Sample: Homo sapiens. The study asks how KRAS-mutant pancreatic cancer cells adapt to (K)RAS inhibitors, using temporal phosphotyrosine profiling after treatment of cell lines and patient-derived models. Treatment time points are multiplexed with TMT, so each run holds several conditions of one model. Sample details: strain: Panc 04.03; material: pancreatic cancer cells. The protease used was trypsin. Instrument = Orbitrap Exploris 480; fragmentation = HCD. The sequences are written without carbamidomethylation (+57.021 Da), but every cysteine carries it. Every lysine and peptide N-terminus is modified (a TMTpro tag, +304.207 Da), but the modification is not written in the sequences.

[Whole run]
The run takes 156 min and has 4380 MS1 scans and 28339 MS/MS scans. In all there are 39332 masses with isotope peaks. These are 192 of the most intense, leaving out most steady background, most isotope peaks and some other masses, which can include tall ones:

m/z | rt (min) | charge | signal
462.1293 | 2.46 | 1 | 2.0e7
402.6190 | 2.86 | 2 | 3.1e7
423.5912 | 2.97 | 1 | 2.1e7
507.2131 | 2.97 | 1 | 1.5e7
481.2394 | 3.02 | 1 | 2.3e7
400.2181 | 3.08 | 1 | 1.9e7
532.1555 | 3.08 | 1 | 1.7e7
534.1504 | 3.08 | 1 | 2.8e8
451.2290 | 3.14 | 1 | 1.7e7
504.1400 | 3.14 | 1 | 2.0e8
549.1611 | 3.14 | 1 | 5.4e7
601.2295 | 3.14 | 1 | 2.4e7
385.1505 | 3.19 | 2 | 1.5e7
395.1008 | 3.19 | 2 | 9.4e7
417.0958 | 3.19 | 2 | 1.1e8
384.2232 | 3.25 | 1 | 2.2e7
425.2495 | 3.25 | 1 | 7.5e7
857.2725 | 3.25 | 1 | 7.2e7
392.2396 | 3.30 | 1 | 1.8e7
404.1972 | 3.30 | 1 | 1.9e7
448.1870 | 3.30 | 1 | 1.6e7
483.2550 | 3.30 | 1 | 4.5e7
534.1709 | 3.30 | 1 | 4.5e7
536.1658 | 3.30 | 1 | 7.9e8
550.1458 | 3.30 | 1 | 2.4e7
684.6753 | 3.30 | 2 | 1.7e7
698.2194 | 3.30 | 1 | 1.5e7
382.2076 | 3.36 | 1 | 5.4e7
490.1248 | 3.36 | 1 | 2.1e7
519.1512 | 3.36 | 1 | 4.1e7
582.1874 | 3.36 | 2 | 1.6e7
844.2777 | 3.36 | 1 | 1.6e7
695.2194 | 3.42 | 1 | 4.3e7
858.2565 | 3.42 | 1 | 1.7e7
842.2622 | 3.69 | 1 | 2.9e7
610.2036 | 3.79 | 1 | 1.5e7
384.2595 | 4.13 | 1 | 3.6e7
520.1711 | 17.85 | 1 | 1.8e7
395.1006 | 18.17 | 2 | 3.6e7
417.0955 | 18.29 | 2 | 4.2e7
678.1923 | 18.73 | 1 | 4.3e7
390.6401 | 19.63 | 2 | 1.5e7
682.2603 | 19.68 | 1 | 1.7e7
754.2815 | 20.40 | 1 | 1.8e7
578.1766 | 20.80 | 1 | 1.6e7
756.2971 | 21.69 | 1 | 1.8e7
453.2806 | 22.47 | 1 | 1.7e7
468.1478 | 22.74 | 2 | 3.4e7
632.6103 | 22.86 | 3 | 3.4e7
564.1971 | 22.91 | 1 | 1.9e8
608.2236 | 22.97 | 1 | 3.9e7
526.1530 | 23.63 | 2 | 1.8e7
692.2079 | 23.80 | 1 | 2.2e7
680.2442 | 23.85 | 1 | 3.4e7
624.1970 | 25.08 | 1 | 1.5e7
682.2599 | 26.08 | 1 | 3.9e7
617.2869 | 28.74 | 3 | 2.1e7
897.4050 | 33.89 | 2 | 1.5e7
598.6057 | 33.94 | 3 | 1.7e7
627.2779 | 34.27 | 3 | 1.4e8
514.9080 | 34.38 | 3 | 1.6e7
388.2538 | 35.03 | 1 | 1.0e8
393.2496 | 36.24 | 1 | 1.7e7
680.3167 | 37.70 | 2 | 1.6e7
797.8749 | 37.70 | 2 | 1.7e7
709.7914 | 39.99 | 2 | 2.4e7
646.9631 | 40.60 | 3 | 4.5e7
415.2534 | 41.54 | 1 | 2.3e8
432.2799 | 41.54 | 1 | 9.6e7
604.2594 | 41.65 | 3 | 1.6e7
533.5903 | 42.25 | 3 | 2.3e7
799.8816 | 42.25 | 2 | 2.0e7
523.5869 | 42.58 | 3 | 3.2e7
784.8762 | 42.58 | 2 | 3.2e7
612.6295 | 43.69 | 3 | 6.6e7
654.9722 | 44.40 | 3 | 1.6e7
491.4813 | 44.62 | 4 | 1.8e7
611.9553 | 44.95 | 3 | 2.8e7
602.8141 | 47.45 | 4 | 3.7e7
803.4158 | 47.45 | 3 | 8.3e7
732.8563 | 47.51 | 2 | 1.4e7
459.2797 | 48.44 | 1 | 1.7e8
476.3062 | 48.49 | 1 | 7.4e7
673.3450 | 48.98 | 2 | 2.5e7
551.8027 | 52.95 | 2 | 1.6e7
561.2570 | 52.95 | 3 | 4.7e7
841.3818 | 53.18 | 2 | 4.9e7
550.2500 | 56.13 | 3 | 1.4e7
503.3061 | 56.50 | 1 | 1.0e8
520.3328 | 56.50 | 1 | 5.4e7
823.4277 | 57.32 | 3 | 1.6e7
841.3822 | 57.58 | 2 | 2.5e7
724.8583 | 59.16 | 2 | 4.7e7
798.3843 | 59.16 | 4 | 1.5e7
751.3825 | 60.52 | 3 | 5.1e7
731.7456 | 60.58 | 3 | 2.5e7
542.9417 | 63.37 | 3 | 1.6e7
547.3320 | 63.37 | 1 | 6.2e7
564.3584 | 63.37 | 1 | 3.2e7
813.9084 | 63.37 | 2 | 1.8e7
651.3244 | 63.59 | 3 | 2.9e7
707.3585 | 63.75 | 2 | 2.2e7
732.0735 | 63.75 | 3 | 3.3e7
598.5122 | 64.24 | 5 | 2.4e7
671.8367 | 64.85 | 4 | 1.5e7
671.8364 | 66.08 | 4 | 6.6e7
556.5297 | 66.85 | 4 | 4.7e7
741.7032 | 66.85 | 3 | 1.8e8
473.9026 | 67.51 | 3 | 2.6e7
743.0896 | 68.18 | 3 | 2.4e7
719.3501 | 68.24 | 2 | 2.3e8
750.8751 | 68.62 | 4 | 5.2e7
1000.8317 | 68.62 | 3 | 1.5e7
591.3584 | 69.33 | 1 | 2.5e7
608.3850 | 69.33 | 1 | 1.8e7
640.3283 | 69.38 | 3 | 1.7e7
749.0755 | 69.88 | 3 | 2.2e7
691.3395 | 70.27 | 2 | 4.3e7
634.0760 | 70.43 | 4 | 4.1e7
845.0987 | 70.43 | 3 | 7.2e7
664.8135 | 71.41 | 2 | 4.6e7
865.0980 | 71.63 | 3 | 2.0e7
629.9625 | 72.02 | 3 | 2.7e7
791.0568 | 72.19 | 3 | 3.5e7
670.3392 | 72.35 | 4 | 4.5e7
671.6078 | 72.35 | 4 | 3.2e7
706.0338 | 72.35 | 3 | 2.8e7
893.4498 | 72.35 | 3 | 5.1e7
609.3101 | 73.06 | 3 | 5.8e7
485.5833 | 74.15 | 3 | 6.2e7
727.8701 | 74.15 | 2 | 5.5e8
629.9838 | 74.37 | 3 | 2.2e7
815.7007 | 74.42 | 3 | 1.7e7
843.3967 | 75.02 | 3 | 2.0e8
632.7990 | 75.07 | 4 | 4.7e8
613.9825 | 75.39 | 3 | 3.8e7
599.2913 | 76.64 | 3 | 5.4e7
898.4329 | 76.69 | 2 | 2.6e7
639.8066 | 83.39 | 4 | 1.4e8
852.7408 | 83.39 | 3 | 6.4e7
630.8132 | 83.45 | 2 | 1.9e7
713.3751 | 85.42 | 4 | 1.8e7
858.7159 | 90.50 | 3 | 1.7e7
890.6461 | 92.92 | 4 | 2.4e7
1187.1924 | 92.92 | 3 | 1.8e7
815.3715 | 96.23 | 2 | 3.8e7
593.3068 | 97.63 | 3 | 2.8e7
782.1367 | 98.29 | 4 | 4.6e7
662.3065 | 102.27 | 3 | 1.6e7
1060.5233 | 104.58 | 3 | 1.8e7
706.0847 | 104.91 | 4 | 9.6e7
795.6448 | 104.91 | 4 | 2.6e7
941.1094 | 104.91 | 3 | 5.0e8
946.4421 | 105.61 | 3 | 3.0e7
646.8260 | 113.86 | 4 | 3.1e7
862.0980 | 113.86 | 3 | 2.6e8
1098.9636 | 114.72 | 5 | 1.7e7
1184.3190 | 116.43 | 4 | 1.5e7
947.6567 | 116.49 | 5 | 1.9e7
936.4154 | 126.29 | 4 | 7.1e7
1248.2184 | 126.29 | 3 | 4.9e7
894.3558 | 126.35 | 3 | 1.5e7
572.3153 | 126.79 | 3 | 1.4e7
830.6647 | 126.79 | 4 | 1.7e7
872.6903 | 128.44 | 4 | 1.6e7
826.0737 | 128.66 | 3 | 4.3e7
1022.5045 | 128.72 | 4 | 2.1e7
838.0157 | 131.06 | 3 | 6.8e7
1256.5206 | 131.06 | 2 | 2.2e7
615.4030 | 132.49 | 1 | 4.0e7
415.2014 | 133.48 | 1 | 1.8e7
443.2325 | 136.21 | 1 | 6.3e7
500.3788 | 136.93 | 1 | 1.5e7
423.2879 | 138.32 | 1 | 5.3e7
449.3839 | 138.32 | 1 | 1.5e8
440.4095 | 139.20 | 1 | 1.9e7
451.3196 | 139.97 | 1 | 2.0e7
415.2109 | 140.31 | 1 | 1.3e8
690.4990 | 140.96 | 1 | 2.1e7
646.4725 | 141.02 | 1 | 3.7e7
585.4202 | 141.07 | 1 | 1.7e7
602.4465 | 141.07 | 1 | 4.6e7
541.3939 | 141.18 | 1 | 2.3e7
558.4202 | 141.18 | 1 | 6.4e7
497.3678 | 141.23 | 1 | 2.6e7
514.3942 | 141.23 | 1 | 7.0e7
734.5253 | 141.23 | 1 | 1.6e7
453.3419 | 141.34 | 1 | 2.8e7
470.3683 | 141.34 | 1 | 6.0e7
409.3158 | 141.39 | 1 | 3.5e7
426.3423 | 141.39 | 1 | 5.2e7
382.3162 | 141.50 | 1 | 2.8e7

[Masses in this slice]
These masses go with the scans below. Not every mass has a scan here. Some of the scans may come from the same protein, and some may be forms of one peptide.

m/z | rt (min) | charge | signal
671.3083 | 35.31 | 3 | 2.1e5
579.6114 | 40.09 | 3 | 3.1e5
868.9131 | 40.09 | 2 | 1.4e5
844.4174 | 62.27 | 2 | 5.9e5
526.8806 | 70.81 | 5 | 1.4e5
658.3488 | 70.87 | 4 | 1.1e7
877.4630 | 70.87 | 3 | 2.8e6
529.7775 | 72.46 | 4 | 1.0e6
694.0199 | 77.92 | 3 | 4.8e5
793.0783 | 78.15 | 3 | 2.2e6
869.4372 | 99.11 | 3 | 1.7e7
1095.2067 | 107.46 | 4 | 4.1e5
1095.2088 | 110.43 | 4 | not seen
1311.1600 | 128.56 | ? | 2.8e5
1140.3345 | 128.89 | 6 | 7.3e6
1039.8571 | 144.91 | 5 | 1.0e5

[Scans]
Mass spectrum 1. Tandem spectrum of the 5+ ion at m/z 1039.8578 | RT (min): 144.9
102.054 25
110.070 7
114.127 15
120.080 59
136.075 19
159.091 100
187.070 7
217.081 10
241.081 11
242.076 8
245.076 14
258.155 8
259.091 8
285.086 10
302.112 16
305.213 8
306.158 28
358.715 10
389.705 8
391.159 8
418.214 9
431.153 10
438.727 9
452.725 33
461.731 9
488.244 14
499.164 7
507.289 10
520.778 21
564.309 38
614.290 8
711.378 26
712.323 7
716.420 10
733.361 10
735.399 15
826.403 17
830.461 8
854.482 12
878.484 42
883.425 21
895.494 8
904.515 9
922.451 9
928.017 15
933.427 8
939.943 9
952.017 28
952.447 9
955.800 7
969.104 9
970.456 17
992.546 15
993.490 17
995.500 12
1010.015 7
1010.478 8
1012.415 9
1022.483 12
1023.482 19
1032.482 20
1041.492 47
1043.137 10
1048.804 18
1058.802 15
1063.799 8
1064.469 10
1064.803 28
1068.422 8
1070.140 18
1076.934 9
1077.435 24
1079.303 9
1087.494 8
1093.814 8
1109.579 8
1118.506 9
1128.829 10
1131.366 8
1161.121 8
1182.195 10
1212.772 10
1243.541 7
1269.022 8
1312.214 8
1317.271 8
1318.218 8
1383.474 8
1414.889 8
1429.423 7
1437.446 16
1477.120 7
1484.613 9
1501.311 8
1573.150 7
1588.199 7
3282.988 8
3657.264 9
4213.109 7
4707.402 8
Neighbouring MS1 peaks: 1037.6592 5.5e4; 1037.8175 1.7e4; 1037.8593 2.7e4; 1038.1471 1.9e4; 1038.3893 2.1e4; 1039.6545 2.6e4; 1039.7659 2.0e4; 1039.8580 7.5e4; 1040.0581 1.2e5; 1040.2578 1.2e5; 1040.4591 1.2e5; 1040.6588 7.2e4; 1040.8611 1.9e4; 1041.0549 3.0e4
Explained peaks: 306.158 y2, 733.361 y7, 520.778 y10++, 878.484 y14++, 952.017 y15++, 1070.140 y24+++, 507.289 b2, 564.309 b3, 711.378 b4, 826.403 b5, 883.425 b6, 970.456 b7, 1041.492 b8, 952.447 b7-H2O, 1023.482 b8-H2O, 391.159 int AGFD, 431.153 int WDE, 716.420 int PGKE, 102.054 immonium E, 110.070 immonium H, 120.080 immonium F, 136.075 immonium Y, 159.091 immonium W, 305.213 cleaved tag
Best match: MAGFDGSAWDEEEEEPPDH(ox)QY(ph)Y(ph)NDFPGKEPPLGGVVDMR, 40%; or MAGFDGSAW(ox)DEEEEEPPDHQY(ph)Y(ph)NDFPGKEPPLGGVVDMR, 25%; or MAGFDGSAWDEEEEEPP(ox)DHQY(ph)Y(ph)NDFPGKEPPLGGVVDMR, 10%; or MAGFDGSAWDEEEEEP(ox)PDHQY(ph)Y(ph)NDFPGKEPPLGGVVDMR, 10%
Protein: SHC-transforming protein 1 (SHC1, P29353)

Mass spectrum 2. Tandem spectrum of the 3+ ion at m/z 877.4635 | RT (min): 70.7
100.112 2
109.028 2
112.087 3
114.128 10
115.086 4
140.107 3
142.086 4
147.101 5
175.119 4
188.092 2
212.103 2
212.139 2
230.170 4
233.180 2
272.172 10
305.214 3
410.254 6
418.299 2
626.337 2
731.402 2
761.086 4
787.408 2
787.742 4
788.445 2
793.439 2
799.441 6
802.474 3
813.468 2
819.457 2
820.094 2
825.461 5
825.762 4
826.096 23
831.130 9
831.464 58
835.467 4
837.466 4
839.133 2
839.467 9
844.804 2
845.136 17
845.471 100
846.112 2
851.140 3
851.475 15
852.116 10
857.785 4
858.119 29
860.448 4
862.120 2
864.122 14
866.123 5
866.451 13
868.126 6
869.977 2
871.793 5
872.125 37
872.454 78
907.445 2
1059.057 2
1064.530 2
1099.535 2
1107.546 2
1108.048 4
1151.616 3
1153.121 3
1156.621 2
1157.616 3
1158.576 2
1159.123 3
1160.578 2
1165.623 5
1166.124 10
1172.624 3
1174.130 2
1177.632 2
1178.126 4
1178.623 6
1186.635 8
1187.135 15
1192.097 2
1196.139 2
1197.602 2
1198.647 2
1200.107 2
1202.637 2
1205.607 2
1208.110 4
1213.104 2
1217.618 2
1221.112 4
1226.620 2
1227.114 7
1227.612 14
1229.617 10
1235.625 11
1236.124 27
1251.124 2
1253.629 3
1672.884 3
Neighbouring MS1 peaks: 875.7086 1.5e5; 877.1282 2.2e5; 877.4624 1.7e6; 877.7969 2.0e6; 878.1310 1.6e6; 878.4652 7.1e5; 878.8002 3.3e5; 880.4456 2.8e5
Explained peaks: 175.119 y1, 272.172 y2, 813.468 y8, 418.299 b1, 410.254 b5++, 731.402 b13++, 626.337 y6-NH3, 802.474 b5-NH3, 844.804 parent-H3PO4+++, 871.793 parent-NH3+++, 112.087 immonium R-NH3, 305.214 cleaved tag
Best match: LSSARPGGLGSSSLY(ph)GLGASRPR, 85%
Protein: Keratin, type II cytoskeletal 7 (KRT7, P08729) (or a close relative)

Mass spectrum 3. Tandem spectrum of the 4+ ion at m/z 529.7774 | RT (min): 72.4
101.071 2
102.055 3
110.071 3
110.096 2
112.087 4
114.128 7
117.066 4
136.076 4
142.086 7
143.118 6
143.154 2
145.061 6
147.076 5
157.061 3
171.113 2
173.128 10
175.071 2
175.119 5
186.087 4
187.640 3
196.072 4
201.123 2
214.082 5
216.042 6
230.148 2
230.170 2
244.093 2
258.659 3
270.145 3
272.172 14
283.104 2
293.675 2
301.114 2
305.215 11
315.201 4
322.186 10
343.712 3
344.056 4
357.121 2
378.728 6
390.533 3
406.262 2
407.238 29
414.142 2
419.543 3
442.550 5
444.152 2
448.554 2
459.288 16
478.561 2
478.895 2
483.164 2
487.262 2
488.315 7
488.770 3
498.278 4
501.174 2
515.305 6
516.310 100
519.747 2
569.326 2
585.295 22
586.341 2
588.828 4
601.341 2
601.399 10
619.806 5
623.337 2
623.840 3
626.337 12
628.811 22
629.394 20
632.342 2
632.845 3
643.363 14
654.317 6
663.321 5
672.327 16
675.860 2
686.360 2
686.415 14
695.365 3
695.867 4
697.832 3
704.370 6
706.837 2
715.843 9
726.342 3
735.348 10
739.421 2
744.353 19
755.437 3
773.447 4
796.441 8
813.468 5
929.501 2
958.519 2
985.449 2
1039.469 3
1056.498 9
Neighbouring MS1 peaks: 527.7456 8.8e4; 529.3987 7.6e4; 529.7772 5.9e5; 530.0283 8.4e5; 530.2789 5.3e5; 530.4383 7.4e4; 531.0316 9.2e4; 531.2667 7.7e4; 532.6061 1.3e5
Relative to scan 2, the neutral mass is about 514.29 Da lighter. Recurring here: that scan's y1, y2 and y8.
Explained peaks: 175.119 y1, 272.172 y2, 515.305 y4, 586.341 y5, 293.675 y5++, 643.363 y6, 322.186 y6++, 378.728 y7++, 813.468 y8, 407.238 y8++, 1056.498 y9, 585.295 y10++, 390.533 y10+++, 628.811 y11++, 419.543 y11+++, 672.327 y12++, 448.554 y12+++, 715.843 y13++, 744.353 y14++, 459.288 b2, 516.310 b3, 629.394 b4, 686.415 b5, 773.447 b6, 498.278 y4-NH3, 626.337 y6-NH3, 739.421 y7-NH3, 796.441 y8-NH3, 1039.469 y9-NH3, 519.747 y9-H2O++, 619.806 y11-H2O++, 663.321 y12-H2O++, 706.837 y13-H2O++, 735.348 y14-H2O++, 755.437 b6-H2O, 929.501 b8-H2O, 488.315 a3, 601.399 a4, 117.066 int GS-CO, 143.118 int GL-CO, 145.061 int GS, 147.076 int SS-CO, 157.061 int SS-H2O, 171.113 int GL, 173.128 int SL-CO, 175.071 int SS, 201.123 int SL, 357.121 int LY(ph), 414.142 int LY(ph)G, 444.152 int SLY(ph), 501.174 int SLY(ph)G, 112.087 immonium R-NH3, 136.076 immonium Y, 216.042 immonium Y(ph), 305.215 cleaved tag
Best match: PGGLGSSSLY(ph)GLGASRPR, 85%; or PGGLGSS(ph)SLYGLGASRPR, 10%
Protein: Keratin, type II cytoskeletal 7 (KRT7, P08729) (or a close relative)

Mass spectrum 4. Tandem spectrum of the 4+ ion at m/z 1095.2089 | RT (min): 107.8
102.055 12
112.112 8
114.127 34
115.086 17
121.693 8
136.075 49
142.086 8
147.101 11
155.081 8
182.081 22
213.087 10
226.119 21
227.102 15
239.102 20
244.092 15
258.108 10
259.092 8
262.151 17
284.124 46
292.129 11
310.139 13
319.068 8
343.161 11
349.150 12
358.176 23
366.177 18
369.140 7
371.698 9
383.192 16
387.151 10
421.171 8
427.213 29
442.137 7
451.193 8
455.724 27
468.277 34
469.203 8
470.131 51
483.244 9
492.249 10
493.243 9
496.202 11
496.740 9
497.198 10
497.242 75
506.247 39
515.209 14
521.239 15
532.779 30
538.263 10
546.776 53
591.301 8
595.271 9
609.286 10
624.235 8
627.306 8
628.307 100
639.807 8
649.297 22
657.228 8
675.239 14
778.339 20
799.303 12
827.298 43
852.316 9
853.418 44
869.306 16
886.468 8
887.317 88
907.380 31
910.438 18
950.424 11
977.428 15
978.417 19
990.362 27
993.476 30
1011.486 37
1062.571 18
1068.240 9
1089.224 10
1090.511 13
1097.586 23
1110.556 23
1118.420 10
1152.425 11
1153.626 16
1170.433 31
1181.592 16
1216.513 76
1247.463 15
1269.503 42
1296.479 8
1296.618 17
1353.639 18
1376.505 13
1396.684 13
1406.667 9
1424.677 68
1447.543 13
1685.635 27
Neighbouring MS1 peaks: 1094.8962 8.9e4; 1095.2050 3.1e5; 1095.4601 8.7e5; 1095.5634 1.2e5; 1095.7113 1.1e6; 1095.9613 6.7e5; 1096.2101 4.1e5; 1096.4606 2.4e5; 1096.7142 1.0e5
Explained peaks: 182.081 y1, 239.102 y2, 310.139 y3, 1216.513 y10, 1685.635 y13, 468.277 b1, 628.307 b2, 853.418 b4, 910.438 b5, 1011.486 b6, 1110.556 b7, 1181.592 b8, 1296.618 b9, 1353.639 b10, 1424.677 b11, 292.129 y3-H2O, 421.171 y4-H2O, 993.476 b6-H2O, 1406.667 b11-H2O, 1396.684 a11, 226.119 int GAP, 244.092 int ADG, 258.108 int EAG, 284.124 int PGE, 343.161 int VADG, 358.176 int PPY, 369.140 int QEE-H2O, 383.192 int PGEV, 387.151 int QEE, 470.131 int PEY(ph), 496.202 int PDPGE, 515.209 int PSGTGD, 521.239 int PPYY, 595.271 int PDPGEV, 609.286 int PGEVPE, 649.297 int PPYYQ, 778.339 int PPYYQE, 827.298 int PEY(ph)PPY, 102.055 immonium E, 136.075 immonium Y
Best match: YCPQGTVADGAPSGTGDCPDPGEVPEY(ph)PPYYQEEAGY, 60%; or YCPQGTVADGAPSGTGDCPDPGEVPEYPPY(ph)YQEEAGY, 15%; or YCPQGTVADGAPSGTGDCPDPGEVPEYPPYY(ph)QEEAGY, 10%
Protein: Calponin-2 (CNN2, Q99439)

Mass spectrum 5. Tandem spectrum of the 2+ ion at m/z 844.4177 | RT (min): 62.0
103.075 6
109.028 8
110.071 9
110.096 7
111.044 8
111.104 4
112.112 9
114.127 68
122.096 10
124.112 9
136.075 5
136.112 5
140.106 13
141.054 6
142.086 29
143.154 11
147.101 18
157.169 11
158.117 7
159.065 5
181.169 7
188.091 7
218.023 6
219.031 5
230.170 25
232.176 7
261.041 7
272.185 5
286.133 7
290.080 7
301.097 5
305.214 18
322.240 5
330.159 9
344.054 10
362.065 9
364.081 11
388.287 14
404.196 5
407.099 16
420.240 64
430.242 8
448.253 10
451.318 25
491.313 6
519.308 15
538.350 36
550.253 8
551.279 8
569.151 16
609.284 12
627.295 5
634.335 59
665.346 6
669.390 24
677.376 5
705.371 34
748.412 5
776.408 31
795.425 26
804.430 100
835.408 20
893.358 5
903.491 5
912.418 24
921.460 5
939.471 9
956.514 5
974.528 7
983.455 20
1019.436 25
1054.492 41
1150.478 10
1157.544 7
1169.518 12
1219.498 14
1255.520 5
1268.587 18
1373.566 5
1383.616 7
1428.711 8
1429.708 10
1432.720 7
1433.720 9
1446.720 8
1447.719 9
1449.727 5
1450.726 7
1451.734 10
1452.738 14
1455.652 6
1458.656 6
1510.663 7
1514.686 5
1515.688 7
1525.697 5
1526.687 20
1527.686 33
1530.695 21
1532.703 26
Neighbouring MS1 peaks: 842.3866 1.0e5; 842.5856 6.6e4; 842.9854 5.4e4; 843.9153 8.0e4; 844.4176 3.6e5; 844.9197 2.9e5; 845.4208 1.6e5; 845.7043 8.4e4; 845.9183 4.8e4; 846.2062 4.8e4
Explained peaks: 451.318 y1, 538.350 y2, 669.390 y3, 912.418 y4, 983.455 y5, 1054.492 y6, 1169.518 y7, 1268.587 y8, 420.240 b1, 519.308 b2, 634.335 b3, 705.371 b4, 776.408 b5, 1019.436 b6, 1150.478 b7, 1219.498 b8-H2O, 491.313 a2, 677.376 a4, 748.412 a5, 795.425 parent-H3PO4++, 835.408 parent-H2O++, 136.075 immonium Y, 305.214 cleaved tag
Best match: DVDAAY(ph)MSK, 99%
Protein: Keratin, type II cytoskeletal 7 (KRT7, P08729) (or a close relative)

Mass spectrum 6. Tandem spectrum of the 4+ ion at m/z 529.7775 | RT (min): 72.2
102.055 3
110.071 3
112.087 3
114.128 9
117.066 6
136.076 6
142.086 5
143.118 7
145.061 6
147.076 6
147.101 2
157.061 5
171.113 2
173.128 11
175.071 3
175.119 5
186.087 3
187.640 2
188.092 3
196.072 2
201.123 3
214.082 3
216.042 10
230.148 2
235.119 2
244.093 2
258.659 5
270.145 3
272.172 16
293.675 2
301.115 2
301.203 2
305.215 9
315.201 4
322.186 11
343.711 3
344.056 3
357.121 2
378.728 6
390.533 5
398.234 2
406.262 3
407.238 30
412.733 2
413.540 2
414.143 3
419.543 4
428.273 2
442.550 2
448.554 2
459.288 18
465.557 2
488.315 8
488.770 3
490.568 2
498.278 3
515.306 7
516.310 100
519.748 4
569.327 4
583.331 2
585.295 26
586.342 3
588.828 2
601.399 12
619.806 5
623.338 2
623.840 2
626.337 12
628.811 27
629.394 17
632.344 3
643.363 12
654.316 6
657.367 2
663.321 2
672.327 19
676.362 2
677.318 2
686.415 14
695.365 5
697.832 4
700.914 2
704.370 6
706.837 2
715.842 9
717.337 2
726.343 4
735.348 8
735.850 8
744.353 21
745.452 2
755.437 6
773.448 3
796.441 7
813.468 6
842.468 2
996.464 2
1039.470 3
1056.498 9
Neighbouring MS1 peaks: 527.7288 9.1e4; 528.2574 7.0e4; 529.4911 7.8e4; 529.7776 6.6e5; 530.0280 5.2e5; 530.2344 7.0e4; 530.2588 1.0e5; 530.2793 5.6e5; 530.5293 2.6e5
Same precursor as scan 3 and at about the same time. Shared peaks include scan 3's y10++, y10+++, y11++, y11+++, y12++, y12+++, y13++ and y14++.
Explained peaks: 175.119 y1, 272.172 y2, 428.273 y3, 515.306 y4, 586.342 y5, 293.675 y5++, 643.363 y6, 322.186 y6++, 378.728 y7++, 813.468 y8, 407.238 y8++, 1056.498 y9, 585.295 y10++, 390.533 y10+++, 628.811 y11++, 419.543 y11+++, 672.327 y12++, 448.554 y12+++, 715.842 y13++, 744.353 y14++, 459.288 b2, 516.310 b3, 629.394 b4, 686.415 b5, 773.448 b6, 498.278 y4-NH3, 626.337 y6-NH3, 796.441 y8-NH3, 398.234 y8-H2O++, 1039.470 y9-NH3, 519.748 y9-H2O++, 619.806 y11-H2O++, 663.321 y12-H2O++, 706.837 y13-H2O++, 735.348 y14-H2O++, 755.437 b6-H2O, 842.468 b7-H2O, 488.315 a3, 601.399 a4, 745.452 a6, 117.066 int GS-CO, 143.118 int GL-CO, 145.061 int GS, 147.076 int SS-CO, 157.061 int SS-H2O, 171.113 int GL, 173.128 int SL-CO, 175.071 int SS, 201.123 int SL, 357.121 int LY(ph), 414.143 int LY(ph)G, 112.087 immonium R-NH3, 136.076 immonium Y, 216.042 immonium Y(ph), 305.215 cleaved tag, 735.850 y14-H2O++ isotope
Best match: PGGLGSSSLY(ph)GLGASRPR, 95%
Protein: Keratin, type II cytoskeletal 7 (KRT7, P08729) (or a close relative)

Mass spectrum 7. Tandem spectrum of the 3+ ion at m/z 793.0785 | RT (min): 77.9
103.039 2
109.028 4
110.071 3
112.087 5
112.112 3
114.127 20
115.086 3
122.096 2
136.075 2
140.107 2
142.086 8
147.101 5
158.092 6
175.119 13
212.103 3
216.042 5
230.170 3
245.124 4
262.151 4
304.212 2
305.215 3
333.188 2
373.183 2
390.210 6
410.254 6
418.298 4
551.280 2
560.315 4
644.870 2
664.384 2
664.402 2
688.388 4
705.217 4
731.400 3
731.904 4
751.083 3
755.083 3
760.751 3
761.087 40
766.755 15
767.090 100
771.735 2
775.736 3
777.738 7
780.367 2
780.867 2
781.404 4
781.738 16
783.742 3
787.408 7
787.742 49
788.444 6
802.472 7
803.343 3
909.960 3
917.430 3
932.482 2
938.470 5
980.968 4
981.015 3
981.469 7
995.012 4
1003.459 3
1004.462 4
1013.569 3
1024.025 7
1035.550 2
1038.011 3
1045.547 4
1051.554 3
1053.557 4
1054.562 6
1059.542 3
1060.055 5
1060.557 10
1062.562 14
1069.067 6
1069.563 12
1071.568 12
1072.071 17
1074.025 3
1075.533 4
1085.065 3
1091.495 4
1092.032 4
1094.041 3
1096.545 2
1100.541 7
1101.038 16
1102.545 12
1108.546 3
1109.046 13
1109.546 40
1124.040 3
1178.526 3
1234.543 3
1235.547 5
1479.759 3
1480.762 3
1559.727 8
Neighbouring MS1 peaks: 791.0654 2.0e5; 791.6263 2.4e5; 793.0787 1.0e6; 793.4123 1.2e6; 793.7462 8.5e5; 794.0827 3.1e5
Against scan 2, the neutral mass is about 253.16 Da lighter. Shared peaks include that scan's b1, b5++, b13++ and y1. Shifted by that mass: scan 2's y8 to 560.315 (y6 here).
Explained peaks: 175.119 y1, 262.151 y2, 333.188 y3, 390.210 y4, 560.315 y6, 803.343 y7, 1003.459 y9, 1234.543 y12, 418.298 b1, 410.254 b5++, 731.400 b13++, 158.092 y1-NH3, 245.124 y2-NH3, 373.183 y4-NH3, 802.472 b5-NH3, 1013.569 b8-NH3, 787.408 parent-NH3+++, 112.087 immonium R-NH3, 136.075 immonium Y, 216.042 immonium Y(ph), 305.215 cleaved tag, 731.904 b13++ isotope
Best match: LSSARPGGLGSSSLY(ph)GLGASR, 90%
Protein: Keratin, type II cytoskeletal 7 (KRT7, P08729) (or a close relative)

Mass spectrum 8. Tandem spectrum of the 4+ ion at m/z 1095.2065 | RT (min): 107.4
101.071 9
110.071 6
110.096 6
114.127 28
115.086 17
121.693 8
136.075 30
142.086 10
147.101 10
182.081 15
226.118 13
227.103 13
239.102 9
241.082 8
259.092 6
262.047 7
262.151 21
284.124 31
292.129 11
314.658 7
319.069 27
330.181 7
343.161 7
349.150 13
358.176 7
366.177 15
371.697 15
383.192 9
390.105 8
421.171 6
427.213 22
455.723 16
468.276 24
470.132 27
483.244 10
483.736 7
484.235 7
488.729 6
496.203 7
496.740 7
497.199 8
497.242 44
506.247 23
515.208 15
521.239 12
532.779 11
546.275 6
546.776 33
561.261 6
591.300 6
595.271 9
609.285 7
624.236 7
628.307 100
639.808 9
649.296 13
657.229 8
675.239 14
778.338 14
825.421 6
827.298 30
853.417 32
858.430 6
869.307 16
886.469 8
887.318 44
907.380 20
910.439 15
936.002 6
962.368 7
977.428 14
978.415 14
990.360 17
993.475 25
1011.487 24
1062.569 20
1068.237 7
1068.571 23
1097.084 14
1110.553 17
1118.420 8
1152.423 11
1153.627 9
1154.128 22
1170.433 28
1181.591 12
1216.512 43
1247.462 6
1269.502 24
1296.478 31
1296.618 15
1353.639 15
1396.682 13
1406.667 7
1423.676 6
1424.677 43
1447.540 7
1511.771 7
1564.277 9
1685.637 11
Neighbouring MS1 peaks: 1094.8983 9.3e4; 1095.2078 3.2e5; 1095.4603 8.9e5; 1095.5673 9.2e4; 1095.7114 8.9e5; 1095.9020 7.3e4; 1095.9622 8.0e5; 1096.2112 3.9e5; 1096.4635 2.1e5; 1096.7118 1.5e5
Explained peaks: 182.081 y1, 239.102 y2, 1216.512 y10, 1685.637 y13, 468.276 b1, 628.307 b2, 853.417 b4, 910.439 b5, 1011.487 b6, 1110.553 b7, 1181.591 b8, 1296.618 b9, 1353.639 b10, 1424.677 b11, 292.129 y3-H2O, 421.171 y4-H2O, 993.475 b6-H2O, 1406.667 b11-H2O, 825.421 a4, 1396.682 a11, 226.118 int GAP, 284.124 int PGE, 343.161 int VADG, 358.176 int PPY, 383.192 int PGEV, 470.132 int PEY(ph), 496.203 int PDPGE, 515.208 int PSGTGD, 521.239 int PPYY, 595.271 int PDPGEV, 609.285 int PGEVPE, 649.296 int PPYYQ, 778.338 int PPYYQE, 827.298 int PEY(ph)PPY, 101.071 immonium Q, 136.075 immonium Y
Best match: YCPQGTVADGAPSGTGDCPDPGEVPEY(ph)PPYYQEEAGY, 55%; or YCPQGTVADGAPSGTGDCPDPGEVPEYPPY(ph)YQEEAGY, 15%; or YCPQGTVADGAPSGTGDCPDPGEVPEYPPYY(ph)QEEAGY, 15%
Protein: Calponin-2 (CNN2, Q99439)

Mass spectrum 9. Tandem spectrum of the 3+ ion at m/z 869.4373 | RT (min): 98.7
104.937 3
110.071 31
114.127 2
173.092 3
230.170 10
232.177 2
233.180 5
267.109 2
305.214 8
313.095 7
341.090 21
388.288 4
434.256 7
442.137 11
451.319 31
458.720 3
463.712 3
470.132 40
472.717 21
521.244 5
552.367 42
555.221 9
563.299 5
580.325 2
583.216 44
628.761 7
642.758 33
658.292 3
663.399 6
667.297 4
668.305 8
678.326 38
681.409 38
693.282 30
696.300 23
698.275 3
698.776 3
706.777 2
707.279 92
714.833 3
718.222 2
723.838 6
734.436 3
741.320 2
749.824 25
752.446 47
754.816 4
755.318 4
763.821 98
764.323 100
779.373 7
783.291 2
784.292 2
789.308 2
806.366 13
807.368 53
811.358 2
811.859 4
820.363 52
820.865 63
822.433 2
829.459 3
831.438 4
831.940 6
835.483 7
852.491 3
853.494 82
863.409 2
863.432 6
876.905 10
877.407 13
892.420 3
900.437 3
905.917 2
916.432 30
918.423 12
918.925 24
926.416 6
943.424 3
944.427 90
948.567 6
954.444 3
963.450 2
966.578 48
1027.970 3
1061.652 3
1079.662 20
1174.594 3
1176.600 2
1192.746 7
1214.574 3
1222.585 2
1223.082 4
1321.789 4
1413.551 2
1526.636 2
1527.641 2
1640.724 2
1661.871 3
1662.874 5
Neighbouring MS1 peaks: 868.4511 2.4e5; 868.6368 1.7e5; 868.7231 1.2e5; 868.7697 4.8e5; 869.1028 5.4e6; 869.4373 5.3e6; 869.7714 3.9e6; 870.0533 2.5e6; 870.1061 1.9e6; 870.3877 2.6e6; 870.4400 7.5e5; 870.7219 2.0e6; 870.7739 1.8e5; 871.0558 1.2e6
Explained peaks: none made
Best match: no confident match

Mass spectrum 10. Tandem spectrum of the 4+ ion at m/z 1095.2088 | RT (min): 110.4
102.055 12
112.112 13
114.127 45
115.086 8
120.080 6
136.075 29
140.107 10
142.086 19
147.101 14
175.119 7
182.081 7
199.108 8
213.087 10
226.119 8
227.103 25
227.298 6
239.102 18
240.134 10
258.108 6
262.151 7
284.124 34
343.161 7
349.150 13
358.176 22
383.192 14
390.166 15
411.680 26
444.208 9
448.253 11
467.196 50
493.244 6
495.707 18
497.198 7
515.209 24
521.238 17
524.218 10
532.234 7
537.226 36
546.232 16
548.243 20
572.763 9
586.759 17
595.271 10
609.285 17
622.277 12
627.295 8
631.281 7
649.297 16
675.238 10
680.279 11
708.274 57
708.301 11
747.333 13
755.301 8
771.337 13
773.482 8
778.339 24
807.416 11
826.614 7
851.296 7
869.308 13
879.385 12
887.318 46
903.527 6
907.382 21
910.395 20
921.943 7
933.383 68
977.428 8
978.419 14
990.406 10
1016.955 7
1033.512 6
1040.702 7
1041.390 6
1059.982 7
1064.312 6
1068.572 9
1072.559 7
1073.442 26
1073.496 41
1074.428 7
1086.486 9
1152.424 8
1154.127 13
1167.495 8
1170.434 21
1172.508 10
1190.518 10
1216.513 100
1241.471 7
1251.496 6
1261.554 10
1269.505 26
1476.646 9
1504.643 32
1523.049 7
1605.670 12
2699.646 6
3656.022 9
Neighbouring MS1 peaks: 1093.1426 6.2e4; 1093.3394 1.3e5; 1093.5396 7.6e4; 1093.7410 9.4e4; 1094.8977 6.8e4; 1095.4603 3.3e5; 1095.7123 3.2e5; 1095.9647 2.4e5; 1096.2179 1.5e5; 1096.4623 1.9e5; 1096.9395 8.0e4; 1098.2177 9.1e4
Explained peaks: 182.081 y1, 239.102 y2, 1216.513 y10, 1605.670 y13, 548.243 b1, 708.274 b2, 933.383 b4, 990.406 b5, 1190.518 b7, 1261.554 b8, 1504.643 b11, 1073.442 b6-H2O, 1074.428 b6-NH3, 1172.508 b7-H2O, 680.279 a2, 1476.646 a11, 226.119 int GAP, 258.108 int EAG, 284.124 int PGE, 343.161 int VADG, 358.176 int YPP, 383.192 int PGEV, 390.166 int PEY, 515.209 int PSGTGD, 521.238 int YPPY, 595.271 int PDPGEV, 609.285 int PGEVPE, 649.297 int PPYYQ, 747.333 int PEYPPY, 778.339 int PPYYQE, 102.055 immonium E, 136.075 immonium Y
Best match: Y(ph)CPQGTVADGAPSGTGDCPDPGEVPEYPPYYQEEAGY, 90%
Protein: Calponin-2 (CNN2, Q99439)

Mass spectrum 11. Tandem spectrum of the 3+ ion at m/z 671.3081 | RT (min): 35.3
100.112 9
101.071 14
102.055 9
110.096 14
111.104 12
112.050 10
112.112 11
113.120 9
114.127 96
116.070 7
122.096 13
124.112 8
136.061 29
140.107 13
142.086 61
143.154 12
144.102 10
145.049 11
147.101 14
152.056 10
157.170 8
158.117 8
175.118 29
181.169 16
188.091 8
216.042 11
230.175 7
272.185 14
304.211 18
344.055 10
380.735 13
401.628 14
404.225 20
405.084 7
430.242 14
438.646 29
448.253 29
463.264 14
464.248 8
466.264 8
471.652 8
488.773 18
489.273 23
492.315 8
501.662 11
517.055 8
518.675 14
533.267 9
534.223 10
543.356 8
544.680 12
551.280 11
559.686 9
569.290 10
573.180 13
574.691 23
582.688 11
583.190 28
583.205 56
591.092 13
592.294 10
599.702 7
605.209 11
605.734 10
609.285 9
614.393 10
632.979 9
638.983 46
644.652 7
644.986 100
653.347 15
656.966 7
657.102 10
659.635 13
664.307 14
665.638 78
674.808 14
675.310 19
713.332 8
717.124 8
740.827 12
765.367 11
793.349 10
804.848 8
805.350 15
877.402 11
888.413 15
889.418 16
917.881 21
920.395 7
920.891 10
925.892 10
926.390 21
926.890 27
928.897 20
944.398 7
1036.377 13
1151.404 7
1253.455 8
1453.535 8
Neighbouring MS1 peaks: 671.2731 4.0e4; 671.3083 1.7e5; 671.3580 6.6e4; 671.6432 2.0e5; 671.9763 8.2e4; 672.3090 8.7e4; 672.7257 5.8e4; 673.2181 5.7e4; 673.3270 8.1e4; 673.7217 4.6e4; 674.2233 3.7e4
Explained peaks: 175.118 y1, 404.225 y3, 533.267 y4, 664.307 y5, 793.349 y6, 1036.377 y7, 1151.404 y8, 380.735 b4++, 488.773 b6++, 674.808 b8++, 804.848 b10++, 543.356 b2-NH3, 272.185 b2-NH3++, 614.393 b3-NH3, 665.638 parent-NH3+++, 101.071 immonium Q, 102.055 immonium E, 216.042 immonium Y(ph), 675.310 b8++ isotope
Best match: RVAETDY(ph)EMETQR, 99%
Protein: Neurofibromin (NF1, P21359)

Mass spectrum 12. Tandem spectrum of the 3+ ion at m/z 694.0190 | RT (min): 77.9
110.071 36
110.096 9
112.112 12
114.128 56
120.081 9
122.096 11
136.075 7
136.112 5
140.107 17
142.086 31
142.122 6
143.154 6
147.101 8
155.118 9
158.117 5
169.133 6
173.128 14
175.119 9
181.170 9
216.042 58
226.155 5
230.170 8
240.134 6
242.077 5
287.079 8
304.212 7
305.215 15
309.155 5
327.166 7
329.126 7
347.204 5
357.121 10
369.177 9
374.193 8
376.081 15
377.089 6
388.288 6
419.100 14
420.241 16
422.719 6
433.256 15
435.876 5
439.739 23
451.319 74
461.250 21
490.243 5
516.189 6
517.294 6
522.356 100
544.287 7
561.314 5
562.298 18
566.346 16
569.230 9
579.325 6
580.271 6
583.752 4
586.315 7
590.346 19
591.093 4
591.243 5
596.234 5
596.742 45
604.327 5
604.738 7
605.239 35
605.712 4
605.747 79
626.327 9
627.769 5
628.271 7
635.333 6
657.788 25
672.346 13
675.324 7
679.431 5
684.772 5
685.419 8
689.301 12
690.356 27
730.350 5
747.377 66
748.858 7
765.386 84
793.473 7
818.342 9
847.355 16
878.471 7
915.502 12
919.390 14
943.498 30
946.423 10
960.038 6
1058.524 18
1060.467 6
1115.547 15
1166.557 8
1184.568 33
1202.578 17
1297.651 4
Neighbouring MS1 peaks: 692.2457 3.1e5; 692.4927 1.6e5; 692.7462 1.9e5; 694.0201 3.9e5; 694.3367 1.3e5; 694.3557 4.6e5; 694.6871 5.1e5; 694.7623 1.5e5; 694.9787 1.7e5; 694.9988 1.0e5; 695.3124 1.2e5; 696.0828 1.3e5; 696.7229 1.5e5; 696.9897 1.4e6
Explained peaks: 451.319 y1, 566.346 y2, 679.431 y3, 793.473 y4, 420.241 b1, 517.294 b2, 604.327 b3, 847.355 b4, 946.423 b5, 1060.467 b6, 586.315 b3-H2O, 136.075 immonium Y, 216.042 immonium Y(ph), 305.215 cleaved tag
Best match: DPSY(ph)VNVQNLDK, 90%
Protein: SHC-transforming protein 1 (SHC1, P29353)

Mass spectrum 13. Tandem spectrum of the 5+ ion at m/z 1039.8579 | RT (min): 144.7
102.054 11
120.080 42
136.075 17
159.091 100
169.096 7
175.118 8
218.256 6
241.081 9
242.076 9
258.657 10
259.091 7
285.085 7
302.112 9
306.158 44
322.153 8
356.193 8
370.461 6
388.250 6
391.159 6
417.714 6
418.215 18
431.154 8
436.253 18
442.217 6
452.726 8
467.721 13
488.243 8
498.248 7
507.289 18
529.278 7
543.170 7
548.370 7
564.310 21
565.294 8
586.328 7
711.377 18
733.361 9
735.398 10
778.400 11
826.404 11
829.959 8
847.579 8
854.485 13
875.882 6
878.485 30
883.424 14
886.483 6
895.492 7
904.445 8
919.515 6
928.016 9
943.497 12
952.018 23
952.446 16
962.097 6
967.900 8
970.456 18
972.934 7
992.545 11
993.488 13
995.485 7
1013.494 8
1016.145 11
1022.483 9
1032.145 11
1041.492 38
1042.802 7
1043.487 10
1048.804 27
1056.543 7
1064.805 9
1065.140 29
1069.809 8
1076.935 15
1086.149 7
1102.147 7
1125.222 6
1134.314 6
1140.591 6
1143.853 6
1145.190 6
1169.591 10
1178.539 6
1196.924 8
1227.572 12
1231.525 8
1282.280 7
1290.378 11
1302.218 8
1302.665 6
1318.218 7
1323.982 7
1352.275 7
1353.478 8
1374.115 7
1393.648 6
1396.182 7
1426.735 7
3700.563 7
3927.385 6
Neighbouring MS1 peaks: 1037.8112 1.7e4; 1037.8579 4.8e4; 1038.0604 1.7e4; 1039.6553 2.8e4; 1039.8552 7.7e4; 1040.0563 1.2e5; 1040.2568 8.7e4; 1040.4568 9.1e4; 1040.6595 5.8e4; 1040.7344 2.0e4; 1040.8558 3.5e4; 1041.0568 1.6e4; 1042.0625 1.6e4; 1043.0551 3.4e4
Explained peaks: 175.118 y1, 306.158 y2, 733.361 y7, 943.497 y9, 1169.591 y11, 829.959 y13++, 878.485 y14++, 952.018 y15++, 436.253 b1, 507.289 b2, 564.310 b3, 711.377 b4, 826.404 b5, 883.424 b6, 970.456 b7, 1041.492 b8, 1227.572 b9, 952.446 b7-H2O, 1013.494 a8, 241.081 int EE-H2O, 259.091 int EE, 302.112 int WD, 391.159 int AGFD, 431.154 int WDE, 102.054 immonium E, 120.080 immonium F, 136.075 immonium Y, 159.091 immonium W
Best match: MAGFDGSAWDEEEEEPPDH(ox)QY(ph)Y(ph)NDFPGKEPPLGGVVDMR, 45%; or MAGFDGSAW(ox)DEEEEEPPDHQY(ph)Y(ph)NDFPGKEPPLGGVVDMR, 20%; or MAGFDGSAWDEEEEEPP(ox)DHQY(ph)Y(ph)NDFPGKEPPLGGVVDMR, 10%; or MAGFDGSAWDEEEEEP(ox)PDHQY(ph)Y(ph)NDFPGKEPPLGGVVDMR, 10%
Protein: SHC-transforming protein 1 (SHC1, P29353)

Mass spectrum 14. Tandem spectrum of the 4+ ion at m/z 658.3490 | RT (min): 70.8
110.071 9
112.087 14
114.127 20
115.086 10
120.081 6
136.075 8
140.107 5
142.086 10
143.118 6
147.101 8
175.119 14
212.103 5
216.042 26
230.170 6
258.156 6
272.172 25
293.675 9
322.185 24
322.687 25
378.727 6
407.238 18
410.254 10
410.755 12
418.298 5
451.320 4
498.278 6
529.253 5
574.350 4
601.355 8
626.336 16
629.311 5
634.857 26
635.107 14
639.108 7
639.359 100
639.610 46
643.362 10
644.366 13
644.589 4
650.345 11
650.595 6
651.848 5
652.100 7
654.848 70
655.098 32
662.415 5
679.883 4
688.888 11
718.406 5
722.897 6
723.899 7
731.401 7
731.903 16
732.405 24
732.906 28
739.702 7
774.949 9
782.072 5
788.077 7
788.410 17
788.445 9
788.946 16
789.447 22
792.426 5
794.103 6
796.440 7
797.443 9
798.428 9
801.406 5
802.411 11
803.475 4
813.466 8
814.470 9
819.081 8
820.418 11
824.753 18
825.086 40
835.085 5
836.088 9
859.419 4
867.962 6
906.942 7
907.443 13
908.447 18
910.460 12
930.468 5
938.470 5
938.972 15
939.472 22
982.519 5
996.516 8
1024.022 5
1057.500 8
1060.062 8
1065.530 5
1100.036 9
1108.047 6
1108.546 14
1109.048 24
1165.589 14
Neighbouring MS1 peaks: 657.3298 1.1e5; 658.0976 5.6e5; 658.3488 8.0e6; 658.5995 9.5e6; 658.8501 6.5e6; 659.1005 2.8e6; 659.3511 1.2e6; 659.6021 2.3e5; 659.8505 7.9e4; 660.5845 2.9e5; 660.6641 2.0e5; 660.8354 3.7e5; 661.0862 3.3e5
Same neutral mass as scan 2, at another charge and at about the same time. Recurring here: that scan's b1, b5++, b13++, y1, y2 and y8.
Explained peaks: 175.119 y1, 272.172 y2, 258.156 y4++, 293.675 y5++, 643.362 y6, 322.185 y6++, 378.727 y7++, 813.466 y8, 407.238 y8++, 418.298 b1, 410.254 b5++, 644.366 b11++, 731.401 b13++, 498.278 y4-NH3, 626.336 y6-NH3, 796.440 y8-NH3, 574.350 b3-H2O, 112.087 immonium R-NH3, 136.075 immonium Y, 216.042 immonium Y(ph)
Best match: LSSARPGGLGSSSLY(ph)GLGASRPR, 95%
Protein: Keratin, type II cytoskeletal 7 (KRT7, P08729) (or a close relative)

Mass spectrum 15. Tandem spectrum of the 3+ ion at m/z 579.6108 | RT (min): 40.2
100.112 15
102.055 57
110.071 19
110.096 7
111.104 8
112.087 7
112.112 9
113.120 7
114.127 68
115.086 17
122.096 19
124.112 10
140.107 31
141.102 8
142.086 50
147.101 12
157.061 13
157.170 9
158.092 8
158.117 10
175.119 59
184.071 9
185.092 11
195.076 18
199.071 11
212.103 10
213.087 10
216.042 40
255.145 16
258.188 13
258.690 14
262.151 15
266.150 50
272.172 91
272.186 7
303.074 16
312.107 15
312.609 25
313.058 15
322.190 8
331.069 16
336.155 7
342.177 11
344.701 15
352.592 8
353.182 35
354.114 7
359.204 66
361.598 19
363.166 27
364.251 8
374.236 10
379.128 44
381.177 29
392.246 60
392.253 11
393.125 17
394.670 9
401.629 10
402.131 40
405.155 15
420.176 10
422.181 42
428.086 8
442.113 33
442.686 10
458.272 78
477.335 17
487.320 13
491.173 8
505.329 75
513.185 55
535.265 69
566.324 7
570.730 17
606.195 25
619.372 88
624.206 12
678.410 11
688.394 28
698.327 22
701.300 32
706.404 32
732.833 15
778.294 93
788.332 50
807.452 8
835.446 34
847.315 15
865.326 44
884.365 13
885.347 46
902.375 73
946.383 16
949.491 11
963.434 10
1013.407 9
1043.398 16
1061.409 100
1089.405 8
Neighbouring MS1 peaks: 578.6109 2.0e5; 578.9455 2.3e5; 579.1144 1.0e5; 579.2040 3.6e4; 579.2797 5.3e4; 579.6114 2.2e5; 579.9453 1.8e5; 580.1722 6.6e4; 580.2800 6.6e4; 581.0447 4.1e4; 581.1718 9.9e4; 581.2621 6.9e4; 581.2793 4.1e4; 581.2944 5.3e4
Explained peaks: 175.119 y1, 272.172 y2, 359.204 y3, 458.272 y4, 701.300 y5, 788.332 y6, 394.670 y6++, 902.375 y7, 392.246 b1, 505.329 b2, 619.372 b3, 706.404 b4, 835.446 b5, 949.491 b6, 158.092 y1-NH3, 255.145 y2-NH3, 342.177 y3-NH3, 884.365 y7-H2O, 885.347 y7-NH3, 442.686 y7-H2O++, 1013.407 y8-H2O, 487.320 b2-H2O, 688.394 b4-H2O, 364.251 a1, 477.335 a2, 678.410 a4, 807.452 a5, 102.055 immonium E, 112.087 immonium R-NH3, 216.042 immonium Y(ph)
Best match: SLNSENSY(ph)VSPR, 99%
Protein: E3 ubiquitin-protein ligase MARCHF7 (MARCHF7, Q9H992)

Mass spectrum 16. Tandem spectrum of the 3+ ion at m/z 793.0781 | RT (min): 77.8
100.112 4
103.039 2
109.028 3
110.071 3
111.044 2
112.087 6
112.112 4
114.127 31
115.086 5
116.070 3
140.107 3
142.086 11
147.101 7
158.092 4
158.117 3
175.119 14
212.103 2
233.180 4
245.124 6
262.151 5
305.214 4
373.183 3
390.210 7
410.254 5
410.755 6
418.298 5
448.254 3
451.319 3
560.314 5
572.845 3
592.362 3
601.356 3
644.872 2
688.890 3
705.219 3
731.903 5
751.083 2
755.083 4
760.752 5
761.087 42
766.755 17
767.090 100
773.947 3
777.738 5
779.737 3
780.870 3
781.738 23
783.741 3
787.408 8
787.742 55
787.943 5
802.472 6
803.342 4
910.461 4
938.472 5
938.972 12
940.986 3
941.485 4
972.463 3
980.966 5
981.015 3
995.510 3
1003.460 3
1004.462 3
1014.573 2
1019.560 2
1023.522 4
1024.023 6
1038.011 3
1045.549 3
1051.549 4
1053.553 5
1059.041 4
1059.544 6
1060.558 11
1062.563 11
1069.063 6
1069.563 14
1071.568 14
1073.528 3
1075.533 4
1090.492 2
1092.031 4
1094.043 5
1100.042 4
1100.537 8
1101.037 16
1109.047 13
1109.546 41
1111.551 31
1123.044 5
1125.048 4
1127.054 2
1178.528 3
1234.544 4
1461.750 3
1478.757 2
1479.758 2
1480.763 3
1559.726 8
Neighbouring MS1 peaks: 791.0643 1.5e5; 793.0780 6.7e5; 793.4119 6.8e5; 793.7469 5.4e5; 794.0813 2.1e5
The same precursor as scan 7 and at about the same time. Shared peaks include scan 7's b5++, y1, y2, y4, y6, y7, y9 and y12.
Explained peaks: 175.119 y1, 262.151 y2, 390.210 y4, 560.314 y6, 803.342 y7, 1003.460 y9, 1090.492 y10, 1234.544 y12, 418.298 b1, 592.362 b3, 410.254 b5++, 787.943 b14++, 158.092 y1-NH3, 245.124 y2-NH3, 373.183 y4-NH3, 802.472 b5-NH3, 787.408 parent-NH3+++, 112.087 immonium R-NH3, 305.214 cleaved tag, 1004.462 y9 isotope
Best match: LSSARPGGLGSSSLY(ph)GLGASR, 90%
Protein: Keratin, type II cytoskeletal 7 (KRT7, P08729) (or a close relative)

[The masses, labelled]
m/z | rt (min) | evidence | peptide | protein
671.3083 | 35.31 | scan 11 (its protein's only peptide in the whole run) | RVAETDY(ph)EMETQR | NF1 (rests on one peptide)
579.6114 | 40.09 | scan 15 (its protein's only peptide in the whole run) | SLNSENSY(ph)VSPR | MARCHF7 (rests on one peptide)
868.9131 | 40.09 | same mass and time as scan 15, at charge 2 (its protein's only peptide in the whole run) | SLNSENSY(ph)VSPR | MARCHF7 (rests on one peptide)
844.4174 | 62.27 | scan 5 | DVDAAY(ph)MSK | KRT7 (or a close relative)
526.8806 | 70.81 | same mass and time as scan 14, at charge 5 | LSSARPGGLGSSSLY(ph)GLGASRPR | KRT7 (or a close relative)
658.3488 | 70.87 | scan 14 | LSSARPGGLGSSSLY(ph)GLGASRPR | KRT7 (or a close relative)
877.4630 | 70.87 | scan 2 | LSSARPGGLGSSSLY(ph)GLGASRPR | KRT7 (or a close relative)
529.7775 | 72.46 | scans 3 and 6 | PGGLGSSSLY(ph)GLGASRPR | KRT7 (or a close relative)
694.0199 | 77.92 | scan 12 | DPSY(ph)VNVQNLDK | SHC1
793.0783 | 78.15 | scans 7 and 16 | LSSARPGGLGSSSLY(ph)GLGASR | KRT7 (or a close relative)
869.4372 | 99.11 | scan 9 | no label | -
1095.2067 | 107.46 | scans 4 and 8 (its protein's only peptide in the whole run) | YCPQGTVADGAPSGTGDCPDPGEVPEY(ph)PPYYQEEAGY (site uncertain) | CNN2 (rests on one peptide)
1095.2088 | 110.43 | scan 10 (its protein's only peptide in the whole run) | Y(ph)CPQGTVADGAPSGTGDCPDPGEVPEYPPYYQEEAGY | CNN2 (rests on one peptide)
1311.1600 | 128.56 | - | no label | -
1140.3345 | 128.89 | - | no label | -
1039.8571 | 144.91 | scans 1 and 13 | MAGFDGSAWDEEEEEPPDH(ox)QY(ph)Y(ph)NDFPGKEPPLGGVVDMR (site uncertain) | SHC1

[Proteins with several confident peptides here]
- Scans 1, 12 and 13: 2 peptides of SHC-transforming protein 1 (SHC1, P29353). These scans cover residues 329-367 and 424-435 of its 583 residues.
- Scans 2, 3, 5, 6, 7, 14 and 16: 4 peptides of Keratin, type II cytoskeletal 7 (KRT7, P08729). These scans cover residues 26-48 and 200-208 of its 469 residues.